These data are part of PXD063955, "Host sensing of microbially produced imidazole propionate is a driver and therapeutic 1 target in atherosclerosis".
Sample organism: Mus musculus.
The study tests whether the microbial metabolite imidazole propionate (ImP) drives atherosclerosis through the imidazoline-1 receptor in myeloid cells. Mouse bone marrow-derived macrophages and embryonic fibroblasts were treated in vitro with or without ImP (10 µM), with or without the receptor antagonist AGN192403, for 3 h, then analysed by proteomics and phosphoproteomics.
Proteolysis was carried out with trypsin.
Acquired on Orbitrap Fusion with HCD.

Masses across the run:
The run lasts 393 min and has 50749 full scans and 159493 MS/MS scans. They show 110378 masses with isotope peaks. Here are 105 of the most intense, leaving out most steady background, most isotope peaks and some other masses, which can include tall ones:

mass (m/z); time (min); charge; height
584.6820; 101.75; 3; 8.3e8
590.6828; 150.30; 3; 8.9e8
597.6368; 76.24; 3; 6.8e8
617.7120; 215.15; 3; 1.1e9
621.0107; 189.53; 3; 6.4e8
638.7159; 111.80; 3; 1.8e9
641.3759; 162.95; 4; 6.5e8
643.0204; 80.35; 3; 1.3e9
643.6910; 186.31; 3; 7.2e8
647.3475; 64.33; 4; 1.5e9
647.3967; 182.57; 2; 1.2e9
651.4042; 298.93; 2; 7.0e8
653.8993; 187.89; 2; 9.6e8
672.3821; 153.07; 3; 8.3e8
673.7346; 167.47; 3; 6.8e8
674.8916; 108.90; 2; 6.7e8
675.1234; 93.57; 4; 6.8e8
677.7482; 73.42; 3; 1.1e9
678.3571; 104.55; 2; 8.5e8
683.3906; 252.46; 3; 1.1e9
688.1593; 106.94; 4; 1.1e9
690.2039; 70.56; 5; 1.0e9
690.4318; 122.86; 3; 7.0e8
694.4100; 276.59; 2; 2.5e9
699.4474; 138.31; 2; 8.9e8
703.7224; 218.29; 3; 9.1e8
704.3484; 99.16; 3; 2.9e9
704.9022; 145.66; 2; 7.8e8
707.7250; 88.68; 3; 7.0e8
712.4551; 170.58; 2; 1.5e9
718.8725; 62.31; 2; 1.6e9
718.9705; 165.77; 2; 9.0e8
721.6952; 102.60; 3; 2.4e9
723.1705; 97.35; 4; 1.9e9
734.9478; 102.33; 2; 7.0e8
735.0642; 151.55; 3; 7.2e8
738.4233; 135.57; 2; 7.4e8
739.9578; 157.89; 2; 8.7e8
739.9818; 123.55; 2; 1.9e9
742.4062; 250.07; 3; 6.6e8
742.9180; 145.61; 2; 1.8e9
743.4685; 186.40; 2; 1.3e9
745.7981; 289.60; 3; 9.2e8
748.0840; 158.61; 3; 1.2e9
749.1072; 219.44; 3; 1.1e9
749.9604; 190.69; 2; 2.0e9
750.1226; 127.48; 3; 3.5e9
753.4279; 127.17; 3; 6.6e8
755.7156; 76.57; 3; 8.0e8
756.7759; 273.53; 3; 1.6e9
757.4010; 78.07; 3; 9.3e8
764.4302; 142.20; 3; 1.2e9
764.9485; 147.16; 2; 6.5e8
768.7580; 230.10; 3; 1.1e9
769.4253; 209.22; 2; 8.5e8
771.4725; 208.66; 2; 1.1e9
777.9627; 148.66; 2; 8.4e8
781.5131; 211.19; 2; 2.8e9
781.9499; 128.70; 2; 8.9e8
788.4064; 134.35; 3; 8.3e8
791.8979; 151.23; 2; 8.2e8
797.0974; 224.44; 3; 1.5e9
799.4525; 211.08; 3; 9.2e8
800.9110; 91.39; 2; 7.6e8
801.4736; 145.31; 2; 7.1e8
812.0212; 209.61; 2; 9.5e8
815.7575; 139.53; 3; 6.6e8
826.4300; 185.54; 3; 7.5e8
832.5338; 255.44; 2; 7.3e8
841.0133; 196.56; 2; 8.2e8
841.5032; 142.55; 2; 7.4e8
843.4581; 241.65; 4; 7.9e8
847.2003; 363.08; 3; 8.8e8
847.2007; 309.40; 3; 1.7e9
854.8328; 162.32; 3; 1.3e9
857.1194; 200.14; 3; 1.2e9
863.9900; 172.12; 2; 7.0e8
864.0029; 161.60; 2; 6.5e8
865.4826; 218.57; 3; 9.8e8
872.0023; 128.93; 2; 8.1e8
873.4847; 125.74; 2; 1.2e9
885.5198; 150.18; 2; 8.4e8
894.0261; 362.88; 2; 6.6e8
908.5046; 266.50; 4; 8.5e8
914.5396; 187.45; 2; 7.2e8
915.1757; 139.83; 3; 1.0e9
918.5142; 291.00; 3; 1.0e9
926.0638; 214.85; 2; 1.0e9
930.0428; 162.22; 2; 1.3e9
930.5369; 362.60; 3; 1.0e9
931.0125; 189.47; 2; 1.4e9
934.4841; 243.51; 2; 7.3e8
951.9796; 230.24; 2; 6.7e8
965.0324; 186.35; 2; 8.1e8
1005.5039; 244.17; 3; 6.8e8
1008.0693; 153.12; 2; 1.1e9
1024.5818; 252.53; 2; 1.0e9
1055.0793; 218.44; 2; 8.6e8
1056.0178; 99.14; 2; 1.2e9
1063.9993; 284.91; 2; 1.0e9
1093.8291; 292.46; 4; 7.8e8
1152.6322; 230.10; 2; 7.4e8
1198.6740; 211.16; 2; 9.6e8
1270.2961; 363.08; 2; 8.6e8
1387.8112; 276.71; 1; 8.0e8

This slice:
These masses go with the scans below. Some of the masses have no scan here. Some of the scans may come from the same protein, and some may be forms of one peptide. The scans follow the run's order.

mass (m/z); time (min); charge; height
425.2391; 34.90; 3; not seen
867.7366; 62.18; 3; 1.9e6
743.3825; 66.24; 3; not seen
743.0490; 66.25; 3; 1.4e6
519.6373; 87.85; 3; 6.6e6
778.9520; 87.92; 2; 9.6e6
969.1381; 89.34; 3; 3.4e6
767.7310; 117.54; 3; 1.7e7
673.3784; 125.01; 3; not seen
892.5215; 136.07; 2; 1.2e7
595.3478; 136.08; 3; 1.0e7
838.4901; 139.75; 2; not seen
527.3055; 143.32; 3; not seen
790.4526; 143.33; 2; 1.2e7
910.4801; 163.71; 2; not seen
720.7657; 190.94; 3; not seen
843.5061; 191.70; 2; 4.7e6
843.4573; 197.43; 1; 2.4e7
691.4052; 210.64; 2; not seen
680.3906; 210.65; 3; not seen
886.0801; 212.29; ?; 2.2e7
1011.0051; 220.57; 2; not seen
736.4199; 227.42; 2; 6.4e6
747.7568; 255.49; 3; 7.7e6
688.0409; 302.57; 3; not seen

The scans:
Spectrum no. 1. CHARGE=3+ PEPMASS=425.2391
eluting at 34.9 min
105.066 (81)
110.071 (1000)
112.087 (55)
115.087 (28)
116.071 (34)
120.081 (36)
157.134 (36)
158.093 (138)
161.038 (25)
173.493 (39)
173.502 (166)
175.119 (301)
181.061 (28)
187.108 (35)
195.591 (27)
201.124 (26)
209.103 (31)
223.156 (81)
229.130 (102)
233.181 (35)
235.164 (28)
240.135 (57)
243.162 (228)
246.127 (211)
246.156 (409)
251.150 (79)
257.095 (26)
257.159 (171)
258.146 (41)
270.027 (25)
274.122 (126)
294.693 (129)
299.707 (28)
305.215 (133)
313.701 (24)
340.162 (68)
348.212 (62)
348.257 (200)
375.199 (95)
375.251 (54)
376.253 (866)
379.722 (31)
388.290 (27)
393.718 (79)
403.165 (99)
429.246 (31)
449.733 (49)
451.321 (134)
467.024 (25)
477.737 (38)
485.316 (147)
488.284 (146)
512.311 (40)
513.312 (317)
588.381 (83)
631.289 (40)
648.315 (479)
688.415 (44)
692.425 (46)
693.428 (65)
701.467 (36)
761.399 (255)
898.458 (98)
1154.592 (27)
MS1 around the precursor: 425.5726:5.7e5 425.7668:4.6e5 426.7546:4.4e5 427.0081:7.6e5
Identified fragments:
| m/z | ion |
|---|---|
| 110.071 | immonium H |
| 376.253 | b1 |
| 648.315 | y5 |
| 246.156 | y2 |
| 513.312 | b2 |
| 175.119 | y1 |
| 761.399 | y6 |
| 246.127 | internal LC[Carbamidomethyl]-CO |
| 348.257 | a1 |
| 257.159 | b2^2+ |
| 485.316 | a2 |
| 488.284 | y4 |
| 158.093 | y1-NH3 |
| 305.215 | cleaved tag |
| 274.122 | internal LC[Carbamidomethyl] |
| 229.130 | y2-NH3 |
| 403.165 | internal C[Carbamidomethyl]LE |
| 898.458 | y7 |
| 375.199 | y3 |
| 223.156 | internal HL-CO |
| 251.150 | internal HL |
| 393.718 | b4^2+ |
| 112.087 | immonium R-NH3 |
| 449.733 | y7^2+ |
| 631.289 | y5-NH3 |
| 313.701 | b3^2+ |
Sequences that fit:
- [TMTpro]-AHLC[Carbamidomethyl]LEAR - 0.99
From: Lysine-specific demethylase 5C (Kdm5c, P41230)

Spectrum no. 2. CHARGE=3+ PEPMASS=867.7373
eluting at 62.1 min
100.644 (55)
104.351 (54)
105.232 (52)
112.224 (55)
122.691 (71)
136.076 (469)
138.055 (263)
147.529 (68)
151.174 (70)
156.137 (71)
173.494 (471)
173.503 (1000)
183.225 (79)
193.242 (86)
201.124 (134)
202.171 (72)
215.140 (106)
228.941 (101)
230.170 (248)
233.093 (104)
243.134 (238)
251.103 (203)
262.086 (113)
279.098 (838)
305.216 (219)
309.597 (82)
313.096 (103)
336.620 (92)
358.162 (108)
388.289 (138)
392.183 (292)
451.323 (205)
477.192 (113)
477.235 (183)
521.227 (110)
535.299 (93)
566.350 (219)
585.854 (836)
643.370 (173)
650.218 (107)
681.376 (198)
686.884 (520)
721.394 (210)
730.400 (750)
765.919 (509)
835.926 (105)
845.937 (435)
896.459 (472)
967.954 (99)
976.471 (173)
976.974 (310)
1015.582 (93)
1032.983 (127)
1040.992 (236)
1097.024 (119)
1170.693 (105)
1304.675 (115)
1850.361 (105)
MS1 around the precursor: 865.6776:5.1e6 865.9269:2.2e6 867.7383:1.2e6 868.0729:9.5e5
Identified fragments:
| m/z | ion |
|---|---|
| 279.098 | b2 |
| 585.854 | y5^2+ |
| 730.400 | y8^2+ |
| 686.884 | y7^2+ |
| 765.919 | y9^2+ |
| 896.459 | y11^2+ |
| 136.076 | immonium Y |
| 845.937 | y10^2+ |
| 976.974 | y12^2+ isotope |
| 392.183 | b3 |
| 243.134 | internal LE |
| 1040.992 | y13^2+ |
| 305.216 | cleaved tag |
| 566.350 | y2 |
| 721.394 | y8-H2O^2+ |
| 451.323 | y1 |
| 251.103 | a2 |
| 681.376 | y3 |
| 976.471 | y12^2+ |
| 643.370 | y6^2+ |
| 262.086 | internal C[Carbamidomethyl]T |
| 521.227 | b4 |
| 358.162 | internal DLE |
| 215.140 | internal LE-CO |
| 1170.693 | y5 |
| 967.954 | y12-NH3^2+ |
Sequences that fit:
- YDLEEC[Carbamidomethyl]TC[Carbamidomethyl]ASSDGK[TMTpro]DDK[TMTpro] - 0.99
From: Disintegrin and metalloproteinase domain-containing protein 10 (Adam10, O35598)

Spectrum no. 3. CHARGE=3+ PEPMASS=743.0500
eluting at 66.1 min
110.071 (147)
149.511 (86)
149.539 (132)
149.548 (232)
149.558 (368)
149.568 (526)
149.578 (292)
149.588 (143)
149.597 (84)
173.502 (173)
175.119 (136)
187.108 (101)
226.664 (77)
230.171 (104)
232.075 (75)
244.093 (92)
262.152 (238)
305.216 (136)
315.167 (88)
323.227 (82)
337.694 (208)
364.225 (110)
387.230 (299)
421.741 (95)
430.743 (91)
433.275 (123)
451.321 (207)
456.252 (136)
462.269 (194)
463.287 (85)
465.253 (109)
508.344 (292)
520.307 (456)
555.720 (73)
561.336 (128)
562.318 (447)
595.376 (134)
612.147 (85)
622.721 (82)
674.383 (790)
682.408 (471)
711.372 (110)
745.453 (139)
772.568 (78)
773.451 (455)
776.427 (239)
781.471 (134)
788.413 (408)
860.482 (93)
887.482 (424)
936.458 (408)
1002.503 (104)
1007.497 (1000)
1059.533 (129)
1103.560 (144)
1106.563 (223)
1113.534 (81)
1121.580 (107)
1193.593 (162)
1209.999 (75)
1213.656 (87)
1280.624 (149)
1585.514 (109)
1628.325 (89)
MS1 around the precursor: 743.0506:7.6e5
Identified fragments:
| m/z | ion |
|---|---|
| 1007.497 | y9 |
| 674.383 | b5 |
| 520.307 | b3 |
| 773.451 | b6 |
| 936.458 | y8 |
| 776.427 | y7 |
| 262.152 | y2 |
| 1106.563 | y10 |
| 462.269 | y4 |
| 1193.593 | y11 |
| 1280.624 | y12 |
| 1103.560 | b10-H2O |
| 745.453 | a6 |
| 175.119 | y1 |
| 305.216 | cleaved tag |
| 561.336 | y5 |
| 1121.580 | b10 |
| 860.482 | b7 |
| 315.167 | internal SQV |
| 463.287 | b2 |
Sequences that fit:
- [TMTpro]-GTGPGVSSSSVAC[Carbamidomethyl]SQVTVSR - 0.99
From: NOP protein chaperone 1 (Nopchap1, Q9CX66)

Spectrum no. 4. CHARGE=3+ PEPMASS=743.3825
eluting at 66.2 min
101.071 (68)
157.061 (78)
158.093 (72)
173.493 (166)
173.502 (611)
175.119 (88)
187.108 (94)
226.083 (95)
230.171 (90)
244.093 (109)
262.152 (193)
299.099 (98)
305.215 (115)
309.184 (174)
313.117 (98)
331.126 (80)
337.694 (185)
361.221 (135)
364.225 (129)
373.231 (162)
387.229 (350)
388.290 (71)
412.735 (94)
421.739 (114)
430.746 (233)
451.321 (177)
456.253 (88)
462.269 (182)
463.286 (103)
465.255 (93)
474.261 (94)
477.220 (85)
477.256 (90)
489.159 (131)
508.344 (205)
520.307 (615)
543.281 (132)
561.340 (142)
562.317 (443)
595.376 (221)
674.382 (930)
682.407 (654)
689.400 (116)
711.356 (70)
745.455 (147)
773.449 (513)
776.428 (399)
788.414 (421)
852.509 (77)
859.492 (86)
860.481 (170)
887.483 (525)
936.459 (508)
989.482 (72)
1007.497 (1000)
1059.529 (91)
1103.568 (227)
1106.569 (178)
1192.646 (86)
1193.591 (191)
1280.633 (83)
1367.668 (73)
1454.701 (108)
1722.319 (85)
Identified fragments:
| m/z | ion |
|---|---|
| 1007.497 | y9 |
| 674.382 | b5 |
| 520.307 | b3 |
| 773.449 | b6 |
| 936.459 | y8 |
| 776.428 | y7 |
| 1103.568 | b10-H2O |
| 262.152 | y2 |
| 1193.591 | y11 |
| 462.269 | y4 |
| 1106.569 | y10 |
| 860.481 | b7 |
| 745.455 | a6 |
| 561.340 | y5 |
| 361.221 | y3 |
| 689.400 | y6 |
| 305.215 | cleaved tag |
| 1454.701 | y14 |
| 463.286 | b2 |
| 187.108 | internal VS |
| 175.119 | y1 |
| 1280.633 | y12 |
| 1367.668 | y13 |
| 989.482 | y9-H2O |
| 158.093 | y1-NH3 |
| 101.071 | immonium Q |
Sequences that fit:
- [TMTpro]-GTGPGVSSSSVAC[Carbamidomethyl]SQVTVSR picked at isotope +1 - 0.99
From: NOP protein chaperone 1 (Nopchap1, Q9CX66)

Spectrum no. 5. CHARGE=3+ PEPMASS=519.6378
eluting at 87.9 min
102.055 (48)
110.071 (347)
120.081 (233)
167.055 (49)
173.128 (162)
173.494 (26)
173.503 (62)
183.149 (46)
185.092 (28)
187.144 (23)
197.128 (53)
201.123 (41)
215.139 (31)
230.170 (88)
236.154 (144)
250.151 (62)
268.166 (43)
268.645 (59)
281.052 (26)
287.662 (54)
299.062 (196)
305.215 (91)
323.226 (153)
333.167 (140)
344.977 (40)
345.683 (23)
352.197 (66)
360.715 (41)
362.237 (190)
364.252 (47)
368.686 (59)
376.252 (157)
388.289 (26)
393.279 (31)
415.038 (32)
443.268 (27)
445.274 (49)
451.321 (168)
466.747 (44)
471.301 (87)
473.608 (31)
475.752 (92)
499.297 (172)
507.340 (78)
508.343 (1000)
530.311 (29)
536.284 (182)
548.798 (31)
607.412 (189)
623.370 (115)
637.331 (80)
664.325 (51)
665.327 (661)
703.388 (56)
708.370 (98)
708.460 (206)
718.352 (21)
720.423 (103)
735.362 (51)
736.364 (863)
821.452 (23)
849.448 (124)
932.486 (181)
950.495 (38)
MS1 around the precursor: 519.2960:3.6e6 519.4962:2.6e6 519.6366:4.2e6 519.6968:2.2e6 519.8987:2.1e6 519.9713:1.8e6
Identified fragments:
| m/z | ion |
|---|---|
| 508.343 | y2 |
| 736.364 | b4 |
| 665.327 | b3 |
| 708.460 | y4 |
| 607.412 | y3 |
| 536.284 | b2 |
| 932.486 | b6-H2O |
| 451.321 | y1 |
| 173.128 | internal TV-CO |
| 376.252 | b1 |
| 849.448 | b5 |
| 708.370 | a4 |
| 305.215 | cleaved tag |
| 637.331 | a3 |
| 197.128 | internal IT-H2O |
| 102.055 | immonium E |
| 201.123 | internal TV |
| 950.495 | b6 |
| 215.139 | internal IT |
| 821.452 | a5 |
| 187.144 | internal IT-CO |
| 718.352 | b4-H2O |
Sequences that fit:
- [TMTpro]-AC[Carbamidomethyl]EAITVGK[TMTpro] - 0.99
From: Guanine nucleotide-binding protein-like 1 (Gnl1, P36916)

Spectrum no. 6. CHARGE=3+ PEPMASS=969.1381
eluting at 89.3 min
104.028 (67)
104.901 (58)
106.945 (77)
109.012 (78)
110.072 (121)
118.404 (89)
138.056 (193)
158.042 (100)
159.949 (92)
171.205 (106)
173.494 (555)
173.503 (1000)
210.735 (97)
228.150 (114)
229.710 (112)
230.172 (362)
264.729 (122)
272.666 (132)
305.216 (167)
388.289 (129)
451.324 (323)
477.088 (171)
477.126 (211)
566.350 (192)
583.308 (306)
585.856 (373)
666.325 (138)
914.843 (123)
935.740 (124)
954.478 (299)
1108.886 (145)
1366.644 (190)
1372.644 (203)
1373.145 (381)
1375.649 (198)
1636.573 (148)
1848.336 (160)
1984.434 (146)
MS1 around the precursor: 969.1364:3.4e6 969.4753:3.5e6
Compared with scan 2, the neutral mass is about 304.20 Da heavier. Recurring here: scan 2's y1, y2 and y5^2+. Moved by the same mass: scan 2's b2 to 583.308.
Identified fragments:
| m/z | ion |
|---|---|
| 585.856 | y5^2+ |
| 451.324 | y1 |
| 583.308 | b2 |
| 954.478 | b5 |
| 566.350 | y2 |
| 305.216 | cleaved tag |
Sequences that fit:
- [TMTpro]-YDLEEC[Carbamidomethyl]TC[Carbamidomethyl]ASSDGK[TMTpro]DDK[TMTpro] - 0.90
From: Disintegrin and metalloproteinase domain-containing protein 10 (Adam10, O35598)

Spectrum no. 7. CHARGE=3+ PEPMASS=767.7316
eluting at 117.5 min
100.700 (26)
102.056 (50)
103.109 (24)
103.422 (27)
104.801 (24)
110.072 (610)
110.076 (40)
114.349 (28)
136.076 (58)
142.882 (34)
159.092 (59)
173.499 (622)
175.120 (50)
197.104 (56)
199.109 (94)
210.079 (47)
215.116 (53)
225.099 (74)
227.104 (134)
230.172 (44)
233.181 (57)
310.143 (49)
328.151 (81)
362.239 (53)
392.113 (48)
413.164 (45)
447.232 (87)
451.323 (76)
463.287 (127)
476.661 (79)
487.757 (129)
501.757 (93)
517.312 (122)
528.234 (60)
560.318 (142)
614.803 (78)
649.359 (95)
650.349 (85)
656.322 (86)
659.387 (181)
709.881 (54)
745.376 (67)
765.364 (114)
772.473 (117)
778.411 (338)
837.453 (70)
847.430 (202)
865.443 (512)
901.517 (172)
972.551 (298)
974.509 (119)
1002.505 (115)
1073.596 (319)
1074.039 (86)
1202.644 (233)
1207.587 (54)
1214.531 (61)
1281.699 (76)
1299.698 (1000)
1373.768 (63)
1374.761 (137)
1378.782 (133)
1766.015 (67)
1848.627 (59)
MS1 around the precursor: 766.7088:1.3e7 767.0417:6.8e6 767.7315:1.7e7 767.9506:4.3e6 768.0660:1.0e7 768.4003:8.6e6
Identified fragments:
| m/z | ion |
|---|---|
| 1299.698 | y12 |
| 110.072 | immonium H |
| 865.443 | b5 |
| 778.411 | b4 |
| 1073.596 | y10 |
| 972.551 | y9 |
| 1202.644 | y11 |
| 847.430 | b5-H2O |
| 659.387 | y6 |
| 901.517 | y8 |
| 560.318 | y5 |
| 227.104 | internal PE |
| 463.287 | b2 |
| 974.509 | a6 |
| 772.473 | y7 |
| 1002.505 | b6 |
| 765.364 | b11^2+ |
| 199.109 | internal PE-CO |
| 501.757 | b6^2+ |
| 447.232 | y4 |
| 656.322 | b9-H2O^2+ |
| 650.349 | y12^2+ |
| 328.151 | internal PET |
| 614.803 | b8^2+ |
| 1281.699 | y12-H2O |
| 225.099 | internal SH |
| 528.234 | internal PETAE |
| 159.092 | immonium W |
| 197.104 | internal SH-CO |
| 709.881 | y13-H2O^2+ |
| 362.239 | b1 |
| 215.116 | y2-NH3 |
| 175.120 | y1 |
| 102.056 | immonium E |
| 310.143 | internal PET-H2O |
Sequences that fit:
- [TMTpro]-GTWESHPETAELVLSQGR - 0.99
From: Guanine nucleotide-binding protein-like 1 (Gnl1, P36916)

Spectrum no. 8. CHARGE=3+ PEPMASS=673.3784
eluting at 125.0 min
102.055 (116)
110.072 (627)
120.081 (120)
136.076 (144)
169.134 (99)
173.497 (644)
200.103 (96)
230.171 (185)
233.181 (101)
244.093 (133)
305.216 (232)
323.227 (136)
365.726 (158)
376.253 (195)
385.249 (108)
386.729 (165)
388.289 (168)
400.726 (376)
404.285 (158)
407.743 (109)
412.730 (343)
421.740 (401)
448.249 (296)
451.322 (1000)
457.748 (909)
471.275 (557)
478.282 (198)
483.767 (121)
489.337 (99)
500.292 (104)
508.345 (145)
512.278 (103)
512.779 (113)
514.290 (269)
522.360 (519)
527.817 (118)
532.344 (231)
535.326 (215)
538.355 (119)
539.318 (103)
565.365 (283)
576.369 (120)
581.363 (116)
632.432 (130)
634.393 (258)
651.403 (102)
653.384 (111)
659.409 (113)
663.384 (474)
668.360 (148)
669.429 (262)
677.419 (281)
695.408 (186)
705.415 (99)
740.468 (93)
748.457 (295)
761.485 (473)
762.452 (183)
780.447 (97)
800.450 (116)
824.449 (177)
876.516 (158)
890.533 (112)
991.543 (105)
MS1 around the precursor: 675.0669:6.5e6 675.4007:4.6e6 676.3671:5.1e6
Identified fragments:
| m/z | ion |
|---|---|
| 451.322 | y1 |
| 522.360 | y2 |
| 748.457 | b5 |
| 677.419 | b4 |
| 514.290 | y7^2+ |
| 669.429 | y3 |
| 305.216 | cleaved tag |
| 376.253 | b1 |
| 876.516 | b6 |
| 120.081 | immonium F |
| 576.369 | b3 |
| 102.055 | immonium E |
| 659.409 | b4-H2O |
| 991.543 | b7 |
| 489.337 | b2 |
| 740.468 | y4 |
Sequences that fit:
- [TMTpro]-ALSTAQDSEAAFAK[TMTpro] - 0.90
From: Telomeric repeat-binding factor 2 (Terf2, O35144)
Further peaks fit a co-eluting peptide: [TMTpro]-YLNEAAGAAAEEAK[TMTpro]/3 at m/z 672.70, with b2 581.363, y3 651.403, b3 695.408, y4 780.447, b4 824.449

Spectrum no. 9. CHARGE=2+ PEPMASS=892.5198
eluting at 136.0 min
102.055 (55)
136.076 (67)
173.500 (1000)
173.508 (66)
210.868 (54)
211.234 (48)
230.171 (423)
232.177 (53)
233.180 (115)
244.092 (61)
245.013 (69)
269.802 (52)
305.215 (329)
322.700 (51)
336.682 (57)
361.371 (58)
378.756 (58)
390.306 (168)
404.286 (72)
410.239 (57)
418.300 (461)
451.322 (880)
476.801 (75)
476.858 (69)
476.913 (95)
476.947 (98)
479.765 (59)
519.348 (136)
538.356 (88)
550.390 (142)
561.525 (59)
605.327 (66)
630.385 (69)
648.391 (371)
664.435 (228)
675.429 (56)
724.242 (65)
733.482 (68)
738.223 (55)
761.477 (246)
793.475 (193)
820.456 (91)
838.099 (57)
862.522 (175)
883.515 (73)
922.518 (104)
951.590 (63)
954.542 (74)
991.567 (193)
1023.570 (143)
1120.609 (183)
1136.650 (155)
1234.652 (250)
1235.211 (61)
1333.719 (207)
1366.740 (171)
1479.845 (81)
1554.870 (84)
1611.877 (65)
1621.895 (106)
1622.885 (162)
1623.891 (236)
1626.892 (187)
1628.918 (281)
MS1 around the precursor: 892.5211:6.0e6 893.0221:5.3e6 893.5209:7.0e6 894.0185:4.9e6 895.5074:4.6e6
Identified fragments:
| m/z | ion |
|---|---|
| 451.322 | y1 |
| 418.300 | b1 |
| 648.391 | b3 |
| 305.215 | cleaved tag |
| 1234.652 | b8 |
| 761.477 | b4 |
| 664.435 | y3 |
| 1333.719 | b9 |
| 793.475 | y4 |
| 991.567 | b6 |
| 1120.609 | b7 |
| 862.522 | b5 |
| 1366.740 | y9 |
| 390.306 | a1 |
| 1136.650 | y7 |
| 1023.570 | y6 |
| 550.390 | y2 |
| 519.348 | b2 |
| 922.518 | y5 |
| 883.515 | precursor-H2O^2+ |
| 630.385 | b3-H2O |
| 733.482 | a4 |
| 244.092 | internal EN |
| 102.055 | immonium E |
Sequences that fit:
- [TMTpro]-ITELTEENVK[TMTpro] - 0.99
From: DNA-directed RNA polymerase II subunit RPB3 (Polr2c, P97760)

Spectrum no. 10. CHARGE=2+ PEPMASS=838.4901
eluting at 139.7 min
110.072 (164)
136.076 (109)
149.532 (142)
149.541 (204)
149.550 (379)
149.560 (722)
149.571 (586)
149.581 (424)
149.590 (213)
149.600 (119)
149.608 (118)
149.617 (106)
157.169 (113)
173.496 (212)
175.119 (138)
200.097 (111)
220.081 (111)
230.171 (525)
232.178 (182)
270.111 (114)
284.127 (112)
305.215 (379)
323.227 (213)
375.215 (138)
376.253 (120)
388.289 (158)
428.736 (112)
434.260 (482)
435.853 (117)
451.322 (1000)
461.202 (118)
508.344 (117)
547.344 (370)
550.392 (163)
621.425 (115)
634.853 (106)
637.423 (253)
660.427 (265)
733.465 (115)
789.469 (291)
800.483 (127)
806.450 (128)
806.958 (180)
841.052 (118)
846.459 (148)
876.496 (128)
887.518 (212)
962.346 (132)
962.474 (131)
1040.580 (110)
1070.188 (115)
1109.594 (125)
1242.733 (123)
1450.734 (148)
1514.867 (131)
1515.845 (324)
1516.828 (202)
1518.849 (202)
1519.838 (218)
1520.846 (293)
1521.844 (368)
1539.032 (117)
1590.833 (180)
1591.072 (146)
Identified fragments:
| m/z | ion |
|---|---|
| 451.322 | y1 |
| 434.260 | b1 |
| 305.215 | cleaved tag |
| 547.344 | b2 |
| 789.469 | b4 |
| 660.427 | b3 |
| 637.423 | y3 |
| 887.518 | y5 |
| 550.392 | y2 |
| 876.496 | b5 |
| 800.483 | y4 |
| 1242.733 | y8 |
| 136.076 | immonium Y |
Sequences that fit:
- [TMTpro]-ELIESYSVK[TMTpro] - 0.99
From: tRNA (guanine(10)-N(2))-methyltransferase TRMT11 (Trmt11, Q9CWH5)

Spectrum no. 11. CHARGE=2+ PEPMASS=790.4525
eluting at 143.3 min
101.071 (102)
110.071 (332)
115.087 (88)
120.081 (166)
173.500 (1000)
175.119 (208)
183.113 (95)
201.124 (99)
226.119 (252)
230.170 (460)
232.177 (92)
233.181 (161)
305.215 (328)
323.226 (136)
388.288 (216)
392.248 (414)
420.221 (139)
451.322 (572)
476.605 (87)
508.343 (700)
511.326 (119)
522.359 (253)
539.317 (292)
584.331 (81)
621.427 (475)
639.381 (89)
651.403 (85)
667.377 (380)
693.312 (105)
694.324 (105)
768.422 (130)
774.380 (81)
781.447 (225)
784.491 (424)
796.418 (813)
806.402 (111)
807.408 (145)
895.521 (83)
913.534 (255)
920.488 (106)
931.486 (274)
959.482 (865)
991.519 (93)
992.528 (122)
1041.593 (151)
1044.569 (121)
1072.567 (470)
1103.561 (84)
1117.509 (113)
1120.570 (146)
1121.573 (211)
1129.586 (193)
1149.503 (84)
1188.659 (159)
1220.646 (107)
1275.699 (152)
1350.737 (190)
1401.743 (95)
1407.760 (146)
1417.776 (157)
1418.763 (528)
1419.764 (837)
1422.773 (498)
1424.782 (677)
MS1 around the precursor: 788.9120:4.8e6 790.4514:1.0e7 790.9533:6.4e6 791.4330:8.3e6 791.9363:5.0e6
Identified fragments:
| m/z | ion |
|---|---|
| 959.482 | b5 |
| 796.418 | b4 |
| 508.343 | y2 |
| 451.322 | y1 |
| 621.427 | y3 |
| 1072.567 | b6 |
| 784.491 | y4 |
| 392.248 | b1 |
| 667.377 | b3 |
| 305.215 | cleaved tag |
| 539.317 | b2 |
| 931.486 | a5 |
| 913.534 | y5 |
| 781.447 | precursor-H2O^2+ |
| 1129.586 | b7 |
| 120.081 | immonium F |
| 1188.659 | y7 |
| 1041.593 | y6 |
| 768.422 | a4 |
| 1044.569 | a6 |
| 511.326 | a2 |
| 101.071 | immonium Q |
| 639.381 | a3 |
| 895.521 | y5-H2O |
Sequences that fit:
- [TMTpro]-SFQEYLGK[TMTpro] - 0.99
From: Guanine nucleotide-binding protein-like 1 (Gnl1, P36916)

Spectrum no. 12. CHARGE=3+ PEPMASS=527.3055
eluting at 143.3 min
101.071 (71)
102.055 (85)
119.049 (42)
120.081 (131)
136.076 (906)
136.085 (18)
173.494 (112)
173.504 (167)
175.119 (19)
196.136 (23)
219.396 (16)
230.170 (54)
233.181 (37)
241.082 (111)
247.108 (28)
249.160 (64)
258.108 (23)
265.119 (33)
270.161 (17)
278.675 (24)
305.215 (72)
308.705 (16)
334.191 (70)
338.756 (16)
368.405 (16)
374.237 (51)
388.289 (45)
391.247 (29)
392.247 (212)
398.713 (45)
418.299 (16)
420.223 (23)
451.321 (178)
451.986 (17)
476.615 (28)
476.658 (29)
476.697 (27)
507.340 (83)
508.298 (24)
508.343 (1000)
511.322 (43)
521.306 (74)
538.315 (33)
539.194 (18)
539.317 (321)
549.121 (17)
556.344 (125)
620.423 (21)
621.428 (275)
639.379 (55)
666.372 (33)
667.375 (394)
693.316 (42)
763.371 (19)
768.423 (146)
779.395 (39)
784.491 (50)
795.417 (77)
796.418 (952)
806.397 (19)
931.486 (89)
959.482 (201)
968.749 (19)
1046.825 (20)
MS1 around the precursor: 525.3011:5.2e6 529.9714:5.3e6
The same neutral mass as scan 11, at another charge and at about the same time. Shared peaks include that scan's b2, b3, b4, b5, y1, y2, y3 and y4.
Identified fragments:
| m/z | ion |
|---|---|
| 508.343 | y2 |
| 796.418 | b4 |
| 136.076 | immonium Y |
| 667.375 | b3 |
| 539.317 | b2 |
| 621.428 | y3 |
| 392.247 | b1 |
| 959.482 | b5 |
| 451.321 | y1 |
| 768.423 | a4 |
| 120.081 | immonium F |
| 931.486 | a5 |
| 102.055 | immonium E |
| 305.215 | cleaved tag |
| 101.071 | immonium Q |
| 639.379 | a3 |
| 784.491 | y4 |
| 511.322 | a2 |
| 779.395 | b4-NH3 |
| 258.108 | internal QE |
Sequences that fit:
- [TMTpro]-SFQEYLGK[TMTpro] - 0.99
From: Guanine nucleotide-binding protein-like 1 (Gnl1, P36916)

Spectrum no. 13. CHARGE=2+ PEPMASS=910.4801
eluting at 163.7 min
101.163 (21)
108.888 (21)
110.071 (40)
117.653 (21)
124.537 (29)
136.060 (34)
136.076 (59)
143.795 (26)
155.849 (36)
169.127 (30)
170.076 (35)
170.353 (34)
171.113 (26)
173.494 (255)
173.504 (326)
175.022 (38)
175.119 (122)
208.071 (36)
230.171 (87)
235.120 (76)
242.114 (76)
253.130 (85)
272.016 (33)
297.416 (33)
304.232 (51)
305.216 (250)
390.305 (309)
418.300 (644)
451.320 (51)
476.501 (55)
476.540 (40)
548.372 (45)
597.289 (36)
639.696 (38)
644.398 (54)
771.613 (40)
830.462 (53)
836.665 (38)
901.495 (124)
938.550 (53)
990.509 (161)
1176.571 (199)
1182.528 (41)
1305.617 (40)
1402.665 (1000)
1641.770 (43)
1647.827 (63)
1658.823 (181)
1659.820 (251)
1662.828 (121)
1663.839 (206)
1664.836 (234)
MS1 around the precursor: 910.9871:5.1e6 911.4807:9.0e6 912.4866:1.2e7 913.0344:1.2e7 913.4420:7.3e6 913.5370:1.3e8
Identified fragments:
| m/z | ion |
|---|---|
| 1402.665 | y12 |
| 418.300 | b1 |
| 390.305 | a1 |
| 305.216 | cleaved tag |
| 1176.571 | y10 |
| 990.509 | y8 |
| 901.495 | b6 |
| 175.119 | y1 |
| 644.398 | b3 |
| 830.462 | b5 |
| 1305.617 | y11 |
| 597.289 | internal PEGEAL |
Sequences that fit:
- [TMTpro]-LPEGEALQC[Carbamidomethyl]LTER - 0.99
From: Lysine-specific demethylase 5C (Kdm5c, P41230) (or a close relative)

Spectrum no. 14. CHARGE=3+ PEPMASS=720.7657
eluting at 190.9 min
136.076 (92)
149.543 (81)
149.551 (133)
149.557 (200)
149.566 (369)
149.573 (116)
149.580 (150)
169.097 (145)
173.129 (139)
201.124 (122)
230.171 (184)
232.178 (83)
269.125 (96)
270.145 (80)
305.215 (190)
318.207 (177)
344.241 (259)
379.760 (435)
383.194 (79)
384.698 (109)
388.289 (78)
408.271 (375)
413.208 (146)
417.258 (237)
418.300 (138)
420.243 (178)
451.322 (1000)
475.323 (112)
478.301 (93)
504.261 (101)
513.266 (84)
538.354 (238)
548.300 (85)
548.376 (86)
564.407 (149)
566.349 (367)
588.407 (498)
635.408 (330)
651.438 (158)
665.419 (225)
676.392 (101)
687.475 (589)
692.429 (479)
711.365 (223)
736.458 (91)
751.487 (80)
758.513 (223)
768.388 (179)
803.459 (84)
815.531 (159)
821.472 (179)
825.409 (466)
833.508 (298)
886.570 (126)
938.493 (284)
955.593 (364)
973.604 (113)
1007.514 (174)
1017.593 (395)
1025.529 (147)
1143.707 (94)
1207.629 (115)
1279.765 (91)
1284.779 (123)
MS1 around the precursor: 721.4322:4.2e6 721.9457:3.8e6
Identified fragments:
| m/z | ion |
|---|---|
| 451.322 | y1 |
| 687.475 | b4 |
| 588.407 | b3 |
| 1017.593 | y7 |
| 566.349 | y2 |
| 955.593 | b8-H2O |
| 833.508 | y5 |
| 417.258 | y5^2+ |
| 665.419 | y3 |
| 758.513 | b5 |
| 305.215 | cleaved tag |
| 815.531 | b6 |
| 886.570 | b7 |
| 973.604 | b8 |
| 475.323 | b2 |
| 1143.707 | b10 |
| 736.458 | y4 |
| 383.194 | internal PAVD |
Sequences that fit:
- [TMTpro]-GLLVAGASVAPSPAVDK[TMTpro] - 0.98
From: Lysine-specific demethylase 5C (Kdm5c, P41230)
Further peaks fit a co-eluting peptide: [TMTpro]-DAGYGGLSLSIEGPSK[TMTpro]/3 at m/z 720.40, with y2 538.354, b3 548.300, y3 635.408, y4 692.429, b4 711.365, b5 768.388, y5 821.472, b6 825.409, b7 938.493, b8 1025.529

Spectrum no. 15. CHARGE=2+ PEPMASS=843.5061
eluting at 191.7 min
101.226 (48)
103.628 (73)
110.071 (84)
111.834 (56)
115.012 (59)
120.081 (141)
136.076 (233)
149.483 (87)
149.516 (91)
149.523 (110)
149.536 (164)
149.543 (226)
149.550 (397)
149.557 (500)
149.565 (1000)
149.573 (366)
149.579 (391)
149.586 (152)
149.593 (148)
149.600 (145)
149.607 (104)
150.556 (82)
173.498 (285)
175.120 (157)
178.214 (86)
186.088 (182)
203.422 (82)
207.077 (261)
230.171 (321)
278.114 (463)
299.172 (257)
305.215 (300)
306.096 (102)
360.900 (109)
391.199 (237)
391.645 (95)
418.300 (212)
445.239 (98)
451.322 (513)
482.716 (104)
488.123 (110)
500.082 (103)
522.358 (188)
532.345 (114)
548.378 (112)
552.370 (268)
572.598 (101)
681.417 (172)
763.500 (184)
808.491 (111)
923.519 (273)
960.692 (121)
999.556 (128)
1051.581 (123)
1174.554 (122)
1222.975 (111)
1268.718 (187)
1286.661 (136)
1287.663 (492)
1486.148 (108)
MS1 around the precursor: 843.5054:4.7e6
Identified fragments:
| m/z | ion |
|---|---|
| 451.322 | y1 |
| 305.215 | cleaved tag |
| 923.519 | b5 |
| 136.076 | immonium Y |
| 418.300 | b1 |
| 522.358 | y2 |
| 1268.718 | y8 |
| 763.500 | y4 |
| 1051.581 | b6 |
| 532.345 | b2 |
| 808.491 | b4 |
Sequences that fit:
- [TMTpro]-LNYLDQIAK[TMTpro] - 0.99
From: Lysine-specific demethylase 5C (Kdm5c, P41230) (or a close relative)

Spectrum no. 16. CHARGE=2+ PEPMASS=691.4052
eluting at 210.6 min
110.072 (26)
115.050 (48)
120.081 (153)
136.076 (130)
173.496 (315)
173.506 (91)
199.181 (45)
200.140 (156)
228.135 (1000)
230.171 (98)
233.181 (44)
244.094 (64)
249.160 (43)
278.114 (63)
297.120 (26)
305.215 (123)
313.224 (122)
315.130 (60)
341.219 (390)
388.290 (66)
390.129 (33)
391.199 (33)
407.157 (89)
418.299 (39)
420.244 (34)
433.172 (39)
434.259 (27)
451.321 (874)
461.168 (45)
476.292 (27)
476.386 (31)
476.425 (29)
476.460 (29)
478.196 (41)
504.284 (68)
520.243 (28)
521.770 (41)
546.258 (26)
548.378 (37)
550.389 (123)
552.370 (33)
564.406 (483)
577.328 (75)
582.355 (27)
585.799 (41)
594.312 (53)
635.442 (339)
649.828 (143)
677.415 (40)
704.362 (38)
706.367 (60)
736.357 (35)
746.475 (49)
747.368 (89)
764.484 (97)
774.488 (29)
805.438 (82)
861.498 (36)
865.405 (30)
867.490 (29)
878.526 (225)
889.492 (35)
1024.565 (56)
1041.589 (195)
Relative to scan 15, the neutral mass is about 304.20 Da lighter. The peaks in common include that scan's y1. Moved by the same mass: that scan's b4 to 504.284, b6 to 747.368.
Identified fragments:
| m/z | ion |
|---|---|
| 228.135 | b2 |
| 451.321 | y1 |
| 635.442 | y3 |
| 878.526 | y5 |
| 200.140 | a2 |
| 136.076 | immonium Y |
| 305.215 | cleaved tag |
| 747.368 | b6 |
| 504.284 | b4 |
| 244.094 | internal DQ |
| 278.114 | internal NY |
| 746.475 | y4-NH3 |
| 861.498 | y5-NH3 |
| 391.199 | b3 |
| 520.243 | internal YLDQ |
Sequences that fit:
- LNYLDQIAK[TMTpro] - 0.90
From: Lysine-specific demethylase 5C (Kdm5c, P41230) (or a close relative)

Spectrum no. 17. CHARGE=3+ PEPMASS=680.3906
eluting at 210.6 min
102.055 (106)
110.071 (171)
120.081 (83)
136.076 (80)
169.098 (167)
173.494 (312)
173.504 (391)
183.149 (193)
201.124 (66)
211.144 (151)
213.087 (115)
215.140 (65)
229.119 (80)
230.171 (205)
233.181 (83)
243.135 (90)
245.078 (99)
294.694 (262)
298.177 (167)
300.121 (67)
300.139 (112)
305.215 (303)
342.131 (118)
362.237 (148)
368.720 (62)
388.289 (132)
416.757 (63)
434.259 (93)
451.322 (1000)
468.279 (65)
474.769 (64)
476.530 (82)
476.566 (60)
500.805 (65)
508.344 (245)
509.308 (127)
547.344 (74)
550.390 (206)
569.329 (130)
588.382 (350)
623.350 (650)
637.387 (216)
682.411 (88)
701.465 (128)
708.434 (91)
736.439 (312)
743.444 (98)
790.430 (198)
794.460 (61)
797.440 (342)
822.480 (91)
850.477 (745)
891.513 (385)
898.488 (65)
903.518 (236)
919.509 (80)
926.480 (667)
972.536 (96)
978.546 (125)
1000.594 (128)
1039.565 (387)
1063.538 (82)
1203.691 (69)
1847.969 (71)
Identified fragments:
| m/z | ion |
|---|---|
| 451.322 | y1 |
| 926.480 | b5 |
| 1039.565 | b6 |
| 588.382 | y2 |
| 797.440 | b4 |
| 305.215 | cleaved tag |
| 294.694 | y2^2+ |
| 110.071 | immonium H |
| 569.329 | b2 |
| 1000.594 | y6 |
| 701.465 | y3 |
| 300.139 | internal PAM |
| 102.055 | immonium E |
| 682.411 | b3 |
| 136.076 | immonium Y |
| 898.488 | a5 |
| 500.805 | y6^2+ |
| 468.279 | b1 |
| 416.757 | y4^2+ |
Sequences that fit:
- [TMTpro]-YTLDELPAMLHK[TMTpro] - 0.99
From: Lysine-specific demethylase 5C (Kdm5c, P41230)

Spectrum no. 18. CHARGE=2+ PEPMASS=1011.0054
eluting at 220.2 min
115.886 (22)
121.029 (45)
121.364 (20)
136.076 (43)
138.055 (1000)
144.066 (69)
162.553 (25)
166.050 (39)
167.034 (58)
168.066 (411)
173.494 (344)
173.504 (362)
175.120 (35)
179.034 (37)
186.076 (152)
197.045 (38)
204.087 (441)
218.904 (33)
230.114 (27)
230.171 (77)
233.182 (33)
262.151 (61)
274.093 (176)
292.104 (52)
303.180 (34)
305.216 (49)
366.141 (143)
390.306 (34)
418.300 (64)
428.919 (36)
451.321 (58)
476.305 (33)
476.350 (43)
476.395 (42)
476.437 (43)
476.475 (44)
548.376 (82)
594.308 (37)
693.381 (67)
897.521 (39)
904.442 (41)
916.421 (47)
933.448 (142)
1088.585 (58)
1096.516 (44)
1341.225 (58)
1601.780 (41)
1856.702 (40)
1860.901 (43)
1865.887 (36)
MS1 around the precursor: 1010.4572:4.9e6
Identified fragments:
| m/z | ion |
|---|---|
| 933.448 | y8 |
| 418.300 | b1 |
| 1088.585 | b6 |
| 305.216 | cleaved tag |
| 916.421 | y8-NH3 |
| 1096.516 | y9 |
| 136.076 | immonium Y |
| 175.120 | y1 |
| 390.306 | a1 |
| 303.180 | y2 |
Sequences that fit:
- [TMTpro]-LSLC[Carbamidomethyl]FYPPGYSEQR - 0.90
From: Guanine nucleotide-binding protein-like 1 (Gnl1, P36916)

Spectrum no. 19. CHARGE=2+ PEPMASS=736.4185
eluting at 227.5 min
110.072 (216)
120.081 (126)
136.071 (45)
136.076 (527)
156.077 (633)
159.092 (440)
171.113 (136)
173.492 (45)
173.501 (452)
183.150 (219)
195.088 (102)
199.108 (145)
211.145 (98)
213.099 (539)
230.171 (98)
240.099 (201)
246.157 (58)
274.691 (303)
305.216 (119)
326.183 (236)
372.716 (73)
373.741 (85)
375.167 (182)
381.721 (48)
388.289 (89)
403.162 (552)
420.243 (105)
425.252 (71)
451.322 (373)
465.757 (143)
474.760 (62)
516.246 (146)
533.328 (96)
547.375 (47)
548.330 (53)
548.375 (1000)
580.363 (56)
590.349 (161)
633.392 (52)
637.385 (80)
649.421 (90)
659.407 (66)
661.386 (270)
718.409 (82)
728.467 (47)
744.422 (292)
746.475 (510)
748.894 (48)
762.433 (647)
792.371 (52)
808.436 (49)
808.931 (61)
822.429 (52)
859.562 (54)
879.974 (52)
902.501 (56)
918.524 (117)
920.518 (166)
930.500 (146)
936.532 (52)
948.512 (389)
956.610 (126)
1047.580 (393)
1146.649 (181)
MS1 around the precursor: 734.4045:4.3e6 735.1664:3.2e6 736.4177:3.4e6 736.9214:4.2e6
Identified fragments: no assignments
Sequences that fit: not identified

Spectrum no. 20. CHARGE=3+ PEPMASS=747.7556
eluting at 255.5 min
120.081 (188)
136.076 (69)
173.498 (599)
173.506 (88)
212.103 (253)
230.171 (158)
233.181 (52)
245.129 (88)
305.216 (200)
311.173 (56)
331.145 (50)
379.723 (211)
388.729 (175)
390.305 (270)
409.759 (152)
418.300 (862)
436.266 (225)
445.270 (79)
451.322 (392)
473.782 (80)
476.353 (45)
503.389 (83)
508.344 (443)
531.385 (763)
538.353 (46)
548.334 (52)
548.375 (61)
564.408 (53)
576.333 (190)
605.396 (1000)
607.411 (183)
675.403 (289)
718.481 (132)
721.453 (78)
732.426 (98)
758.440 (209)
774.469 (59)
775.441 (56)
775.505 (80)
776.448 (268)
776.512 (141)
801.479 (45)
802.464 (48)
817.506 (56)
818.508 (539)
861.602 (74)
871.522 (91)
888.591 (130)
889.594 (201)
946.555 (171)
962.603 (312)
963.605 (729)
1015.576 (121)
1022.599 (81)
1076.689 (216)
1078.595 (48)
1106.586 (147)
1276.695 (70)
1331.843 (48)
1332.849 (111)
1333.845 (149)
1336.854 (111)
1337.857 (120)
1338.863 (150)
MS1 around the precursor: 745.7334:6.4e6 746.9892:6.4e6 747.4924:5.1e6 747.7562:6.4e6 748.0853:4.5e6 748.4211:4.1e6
Identified fragments:
| m/z | ion |
|---|---|
| 818.508 | y5 |
| 508.344 | y2 |
| 451.322 | y1 |
| 675.403 | b4 |
| 776.448 | b5 |
| 758.440 | b5-H2O |
| 305.216 | cleaved tag |
| 576.333 | b3 |
| 120.081 | immonium F |
| 607.411 | y3 |
| 946.555 | b7 |
| 409.759 | y5^2+ |
| 1106.586 | b8 |
| 871.522 | b6-H2O |
| 1022.599 | y7 |
| 721.453 | y4 |
| 1276.695 | b10 |
| 311.173 | internal PNV |
| 548.334 | a3 |
| 331.145 | internal IGC[Carbamidomethyl] |
| 1078.595 | a8 |
| 801.479 | y5-NH3 |
Sequences that fit:
- [TMTpro]-DGVVTIGC[Carbamidomethyl]IGFPNVGK[TMTpro] - 0.99
From: Guanine nucleotide-binding protein-like 1 (Gnl1, P36916)

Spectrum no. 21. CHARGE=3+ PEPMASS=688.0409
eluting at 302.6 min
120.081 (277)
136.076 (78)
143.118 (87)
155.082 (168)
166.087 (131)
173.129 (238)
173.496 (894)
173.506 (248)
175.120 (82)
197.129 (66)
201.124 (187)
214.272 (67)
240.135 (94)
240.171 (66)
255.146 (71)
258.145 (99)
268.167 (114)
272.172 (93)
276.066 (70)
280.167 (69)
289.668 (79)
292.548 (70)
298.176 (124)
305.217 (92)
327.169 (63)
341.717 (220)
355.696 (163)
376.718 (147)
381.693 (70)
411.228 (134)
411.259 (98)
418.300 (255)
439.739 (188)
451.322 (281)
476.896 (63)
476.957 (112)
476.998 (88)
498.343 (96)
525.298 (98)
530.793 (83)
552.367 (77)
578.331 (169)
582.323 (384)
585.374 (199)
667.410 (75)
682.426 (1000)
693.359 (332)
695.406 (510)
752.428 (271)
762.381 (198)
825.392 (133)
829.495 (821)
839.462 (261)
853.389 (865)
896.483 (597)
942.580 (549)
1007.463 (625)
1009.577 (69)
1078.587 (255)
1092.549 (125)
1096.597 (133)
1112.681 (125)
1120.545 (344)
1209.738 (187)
Identified fragments:
| m/z | ion |
|---|---|
| 682.426 | y6 |
| 853.389 | b4 |
| 829.495 | y7 |
| 1007.463 | b6 |
| 942.580 | y8 |
| 1120.545 | b7 |
| 693.359 | b3 |
| 120.081 | immonium F |
| 418.300 | b1 |
| 173.129 | internal SL-CO |
| 341.717 | y6^2+ |
| 585.374 | y5 |
| 201.124 | internal SL |
| 1209.738 | y11 |
| 578.331 | b2 |
| 155.082 | internal PG |
| 825.392 | a4 |
| 1112.681 | y10 |
| 1092.549 | a7 |
| 298.176 | internal PSL |
| 268.167 | internal PGL |
| 411.259 | internal PSLL |
| 498.343 | y4 |
| 272.172 | y2 |
| 305.217 | cleaved tag |
| 175.120 | y1 |
| 255.146 | y2-NH3 |
| 276.066 | internal C[Carbamidomethyl]D |
| 280.167 | internal PSL-H2O |
Sequences that fit:
- [TMTpro]-LC[Carbamidomethyl]DC[Carbamidomethyl]PGLIFPSLLPR - 0.99
From: Guanine nucleotide-binding protein-like 1 (Gnl1, P36916)

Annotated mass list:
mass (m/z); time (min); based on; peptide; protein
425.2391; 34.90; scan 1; [TMTpro]-AHLC[Carbamidomethyl]LEAR; Kdm5c
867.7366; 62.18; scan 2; YDLEEC[Carbamidomethyl]TC[Carbamidomethyl]ASSDGK[TMTpro]DDK[TMTpro]; Adam10
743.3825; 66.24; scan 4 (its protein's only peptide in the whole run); [TMTpro]-GTGPGVSSSSVAC[Carbamidomethyl]SQVTVSR picked at isotope +1; Nopchap1 (rests on one peptide)
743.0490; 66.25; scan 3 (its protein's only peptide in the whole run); [TMTpro]-GTGPGVSSSSVAC[Carbamidomethyl]SQVTVSR; Nopchap1 (rests on one peptide)
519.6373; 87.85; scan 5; [TMTpro]-AC[Carbamidomethyl]EAITVGK[TMTpro]; Gnl1
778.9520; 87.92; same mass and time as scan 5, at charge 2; [TMTpro]-AC[Carbamidomethyl]EAITVGK[TMTpro]; Gnl1
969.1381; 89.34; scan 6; [TMTpro]-YDLEEC[Carbamidomethyl]TC[Carbamidomethyl]ASSDGK[TMTpro]DDK[TMTpro]; Adam10
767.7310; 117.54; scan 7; [TMTpro]-GTWESHPETAELVLSQGR; Gnl1
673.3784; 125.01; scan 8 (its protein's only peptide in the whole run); [TMTpro]-ALSTAQDSEAAFAK[TMTpro]; Terf2 (rests on one peptide)
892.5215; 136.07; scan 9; [TMTpro]-ITELTEENVK[TMTpro]; Polr2c
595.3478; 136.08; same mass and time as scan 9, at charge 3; [TMTpro]-ITELTEENVK[TMTpro]; Polr2c
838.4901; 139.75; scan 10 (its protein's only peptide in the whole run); [TMTpro]-ELIESYSVK[TMTpro]; Trmt11 (rests on one peptide)
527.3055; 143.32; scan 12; [TMTpro]-SFQEYLGK[TMTpro]; Gnl1
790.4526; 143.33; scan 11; [TMTpro]-SFQEYLGK[TMTpro]; Gnl1
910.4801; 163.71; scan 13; [TMTpro]-LPEGEALQC[Carbamidomethyl]LTER; Kdm5c (or a close relative)
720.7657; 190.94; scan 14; [TMTpro]-GLLVAGASVAPSPAVDK[TMTpro]; Kdm5c
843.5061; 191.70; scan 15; [TMTpro]-LNYLDQIAK[TMTpro]; Kdm5c (or a close relative)
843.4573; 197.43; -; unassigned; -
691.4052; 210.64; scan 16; LNYLDQIAK[TMTpro]; Kdm5c (or a close relative)
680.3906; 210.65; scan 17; [TMTpro]-YTLDELPAMLHK[TMTpro]; Kdm5c
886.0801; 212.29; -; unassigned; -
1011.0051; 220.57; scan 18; [TMTpro]-LSLC[Carbamidomethyl]FYPPGYSEQR; Gnl1
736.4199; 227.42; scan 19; unassigned; -
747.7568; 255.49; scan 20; [TMTpro]-DGVVTIGC[Carbamidomethyl]IGFPNVGK[TMTpro]; Gnl1
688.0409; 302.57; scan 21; [TMTpro]-LC[Carbamidomethyl]DC[Carbamidomethyl]PGLIFPSLLPR; Gnl1

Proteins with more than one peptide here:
- Scans 1, 13, 14, 15, 16 and 17: 5 peptides of Lysine-specific demethylase 5C (Kdm5c, P41230). These scans cover residues 83-91, 751-762, 952-968, 987-994 and 1272-1284 of its 1554 residues. 2 of the peptides could also come from a close relative.
- Scans 5, 7, 11, 12, 18, 20 and 21: 6 peptides of Guanine nucleotide-binding protein-like 1 (Gnl1, P36916). These scans cover residues 151-158, 293-301, 358-373, 409-423 and 514-545 of its 607 residues.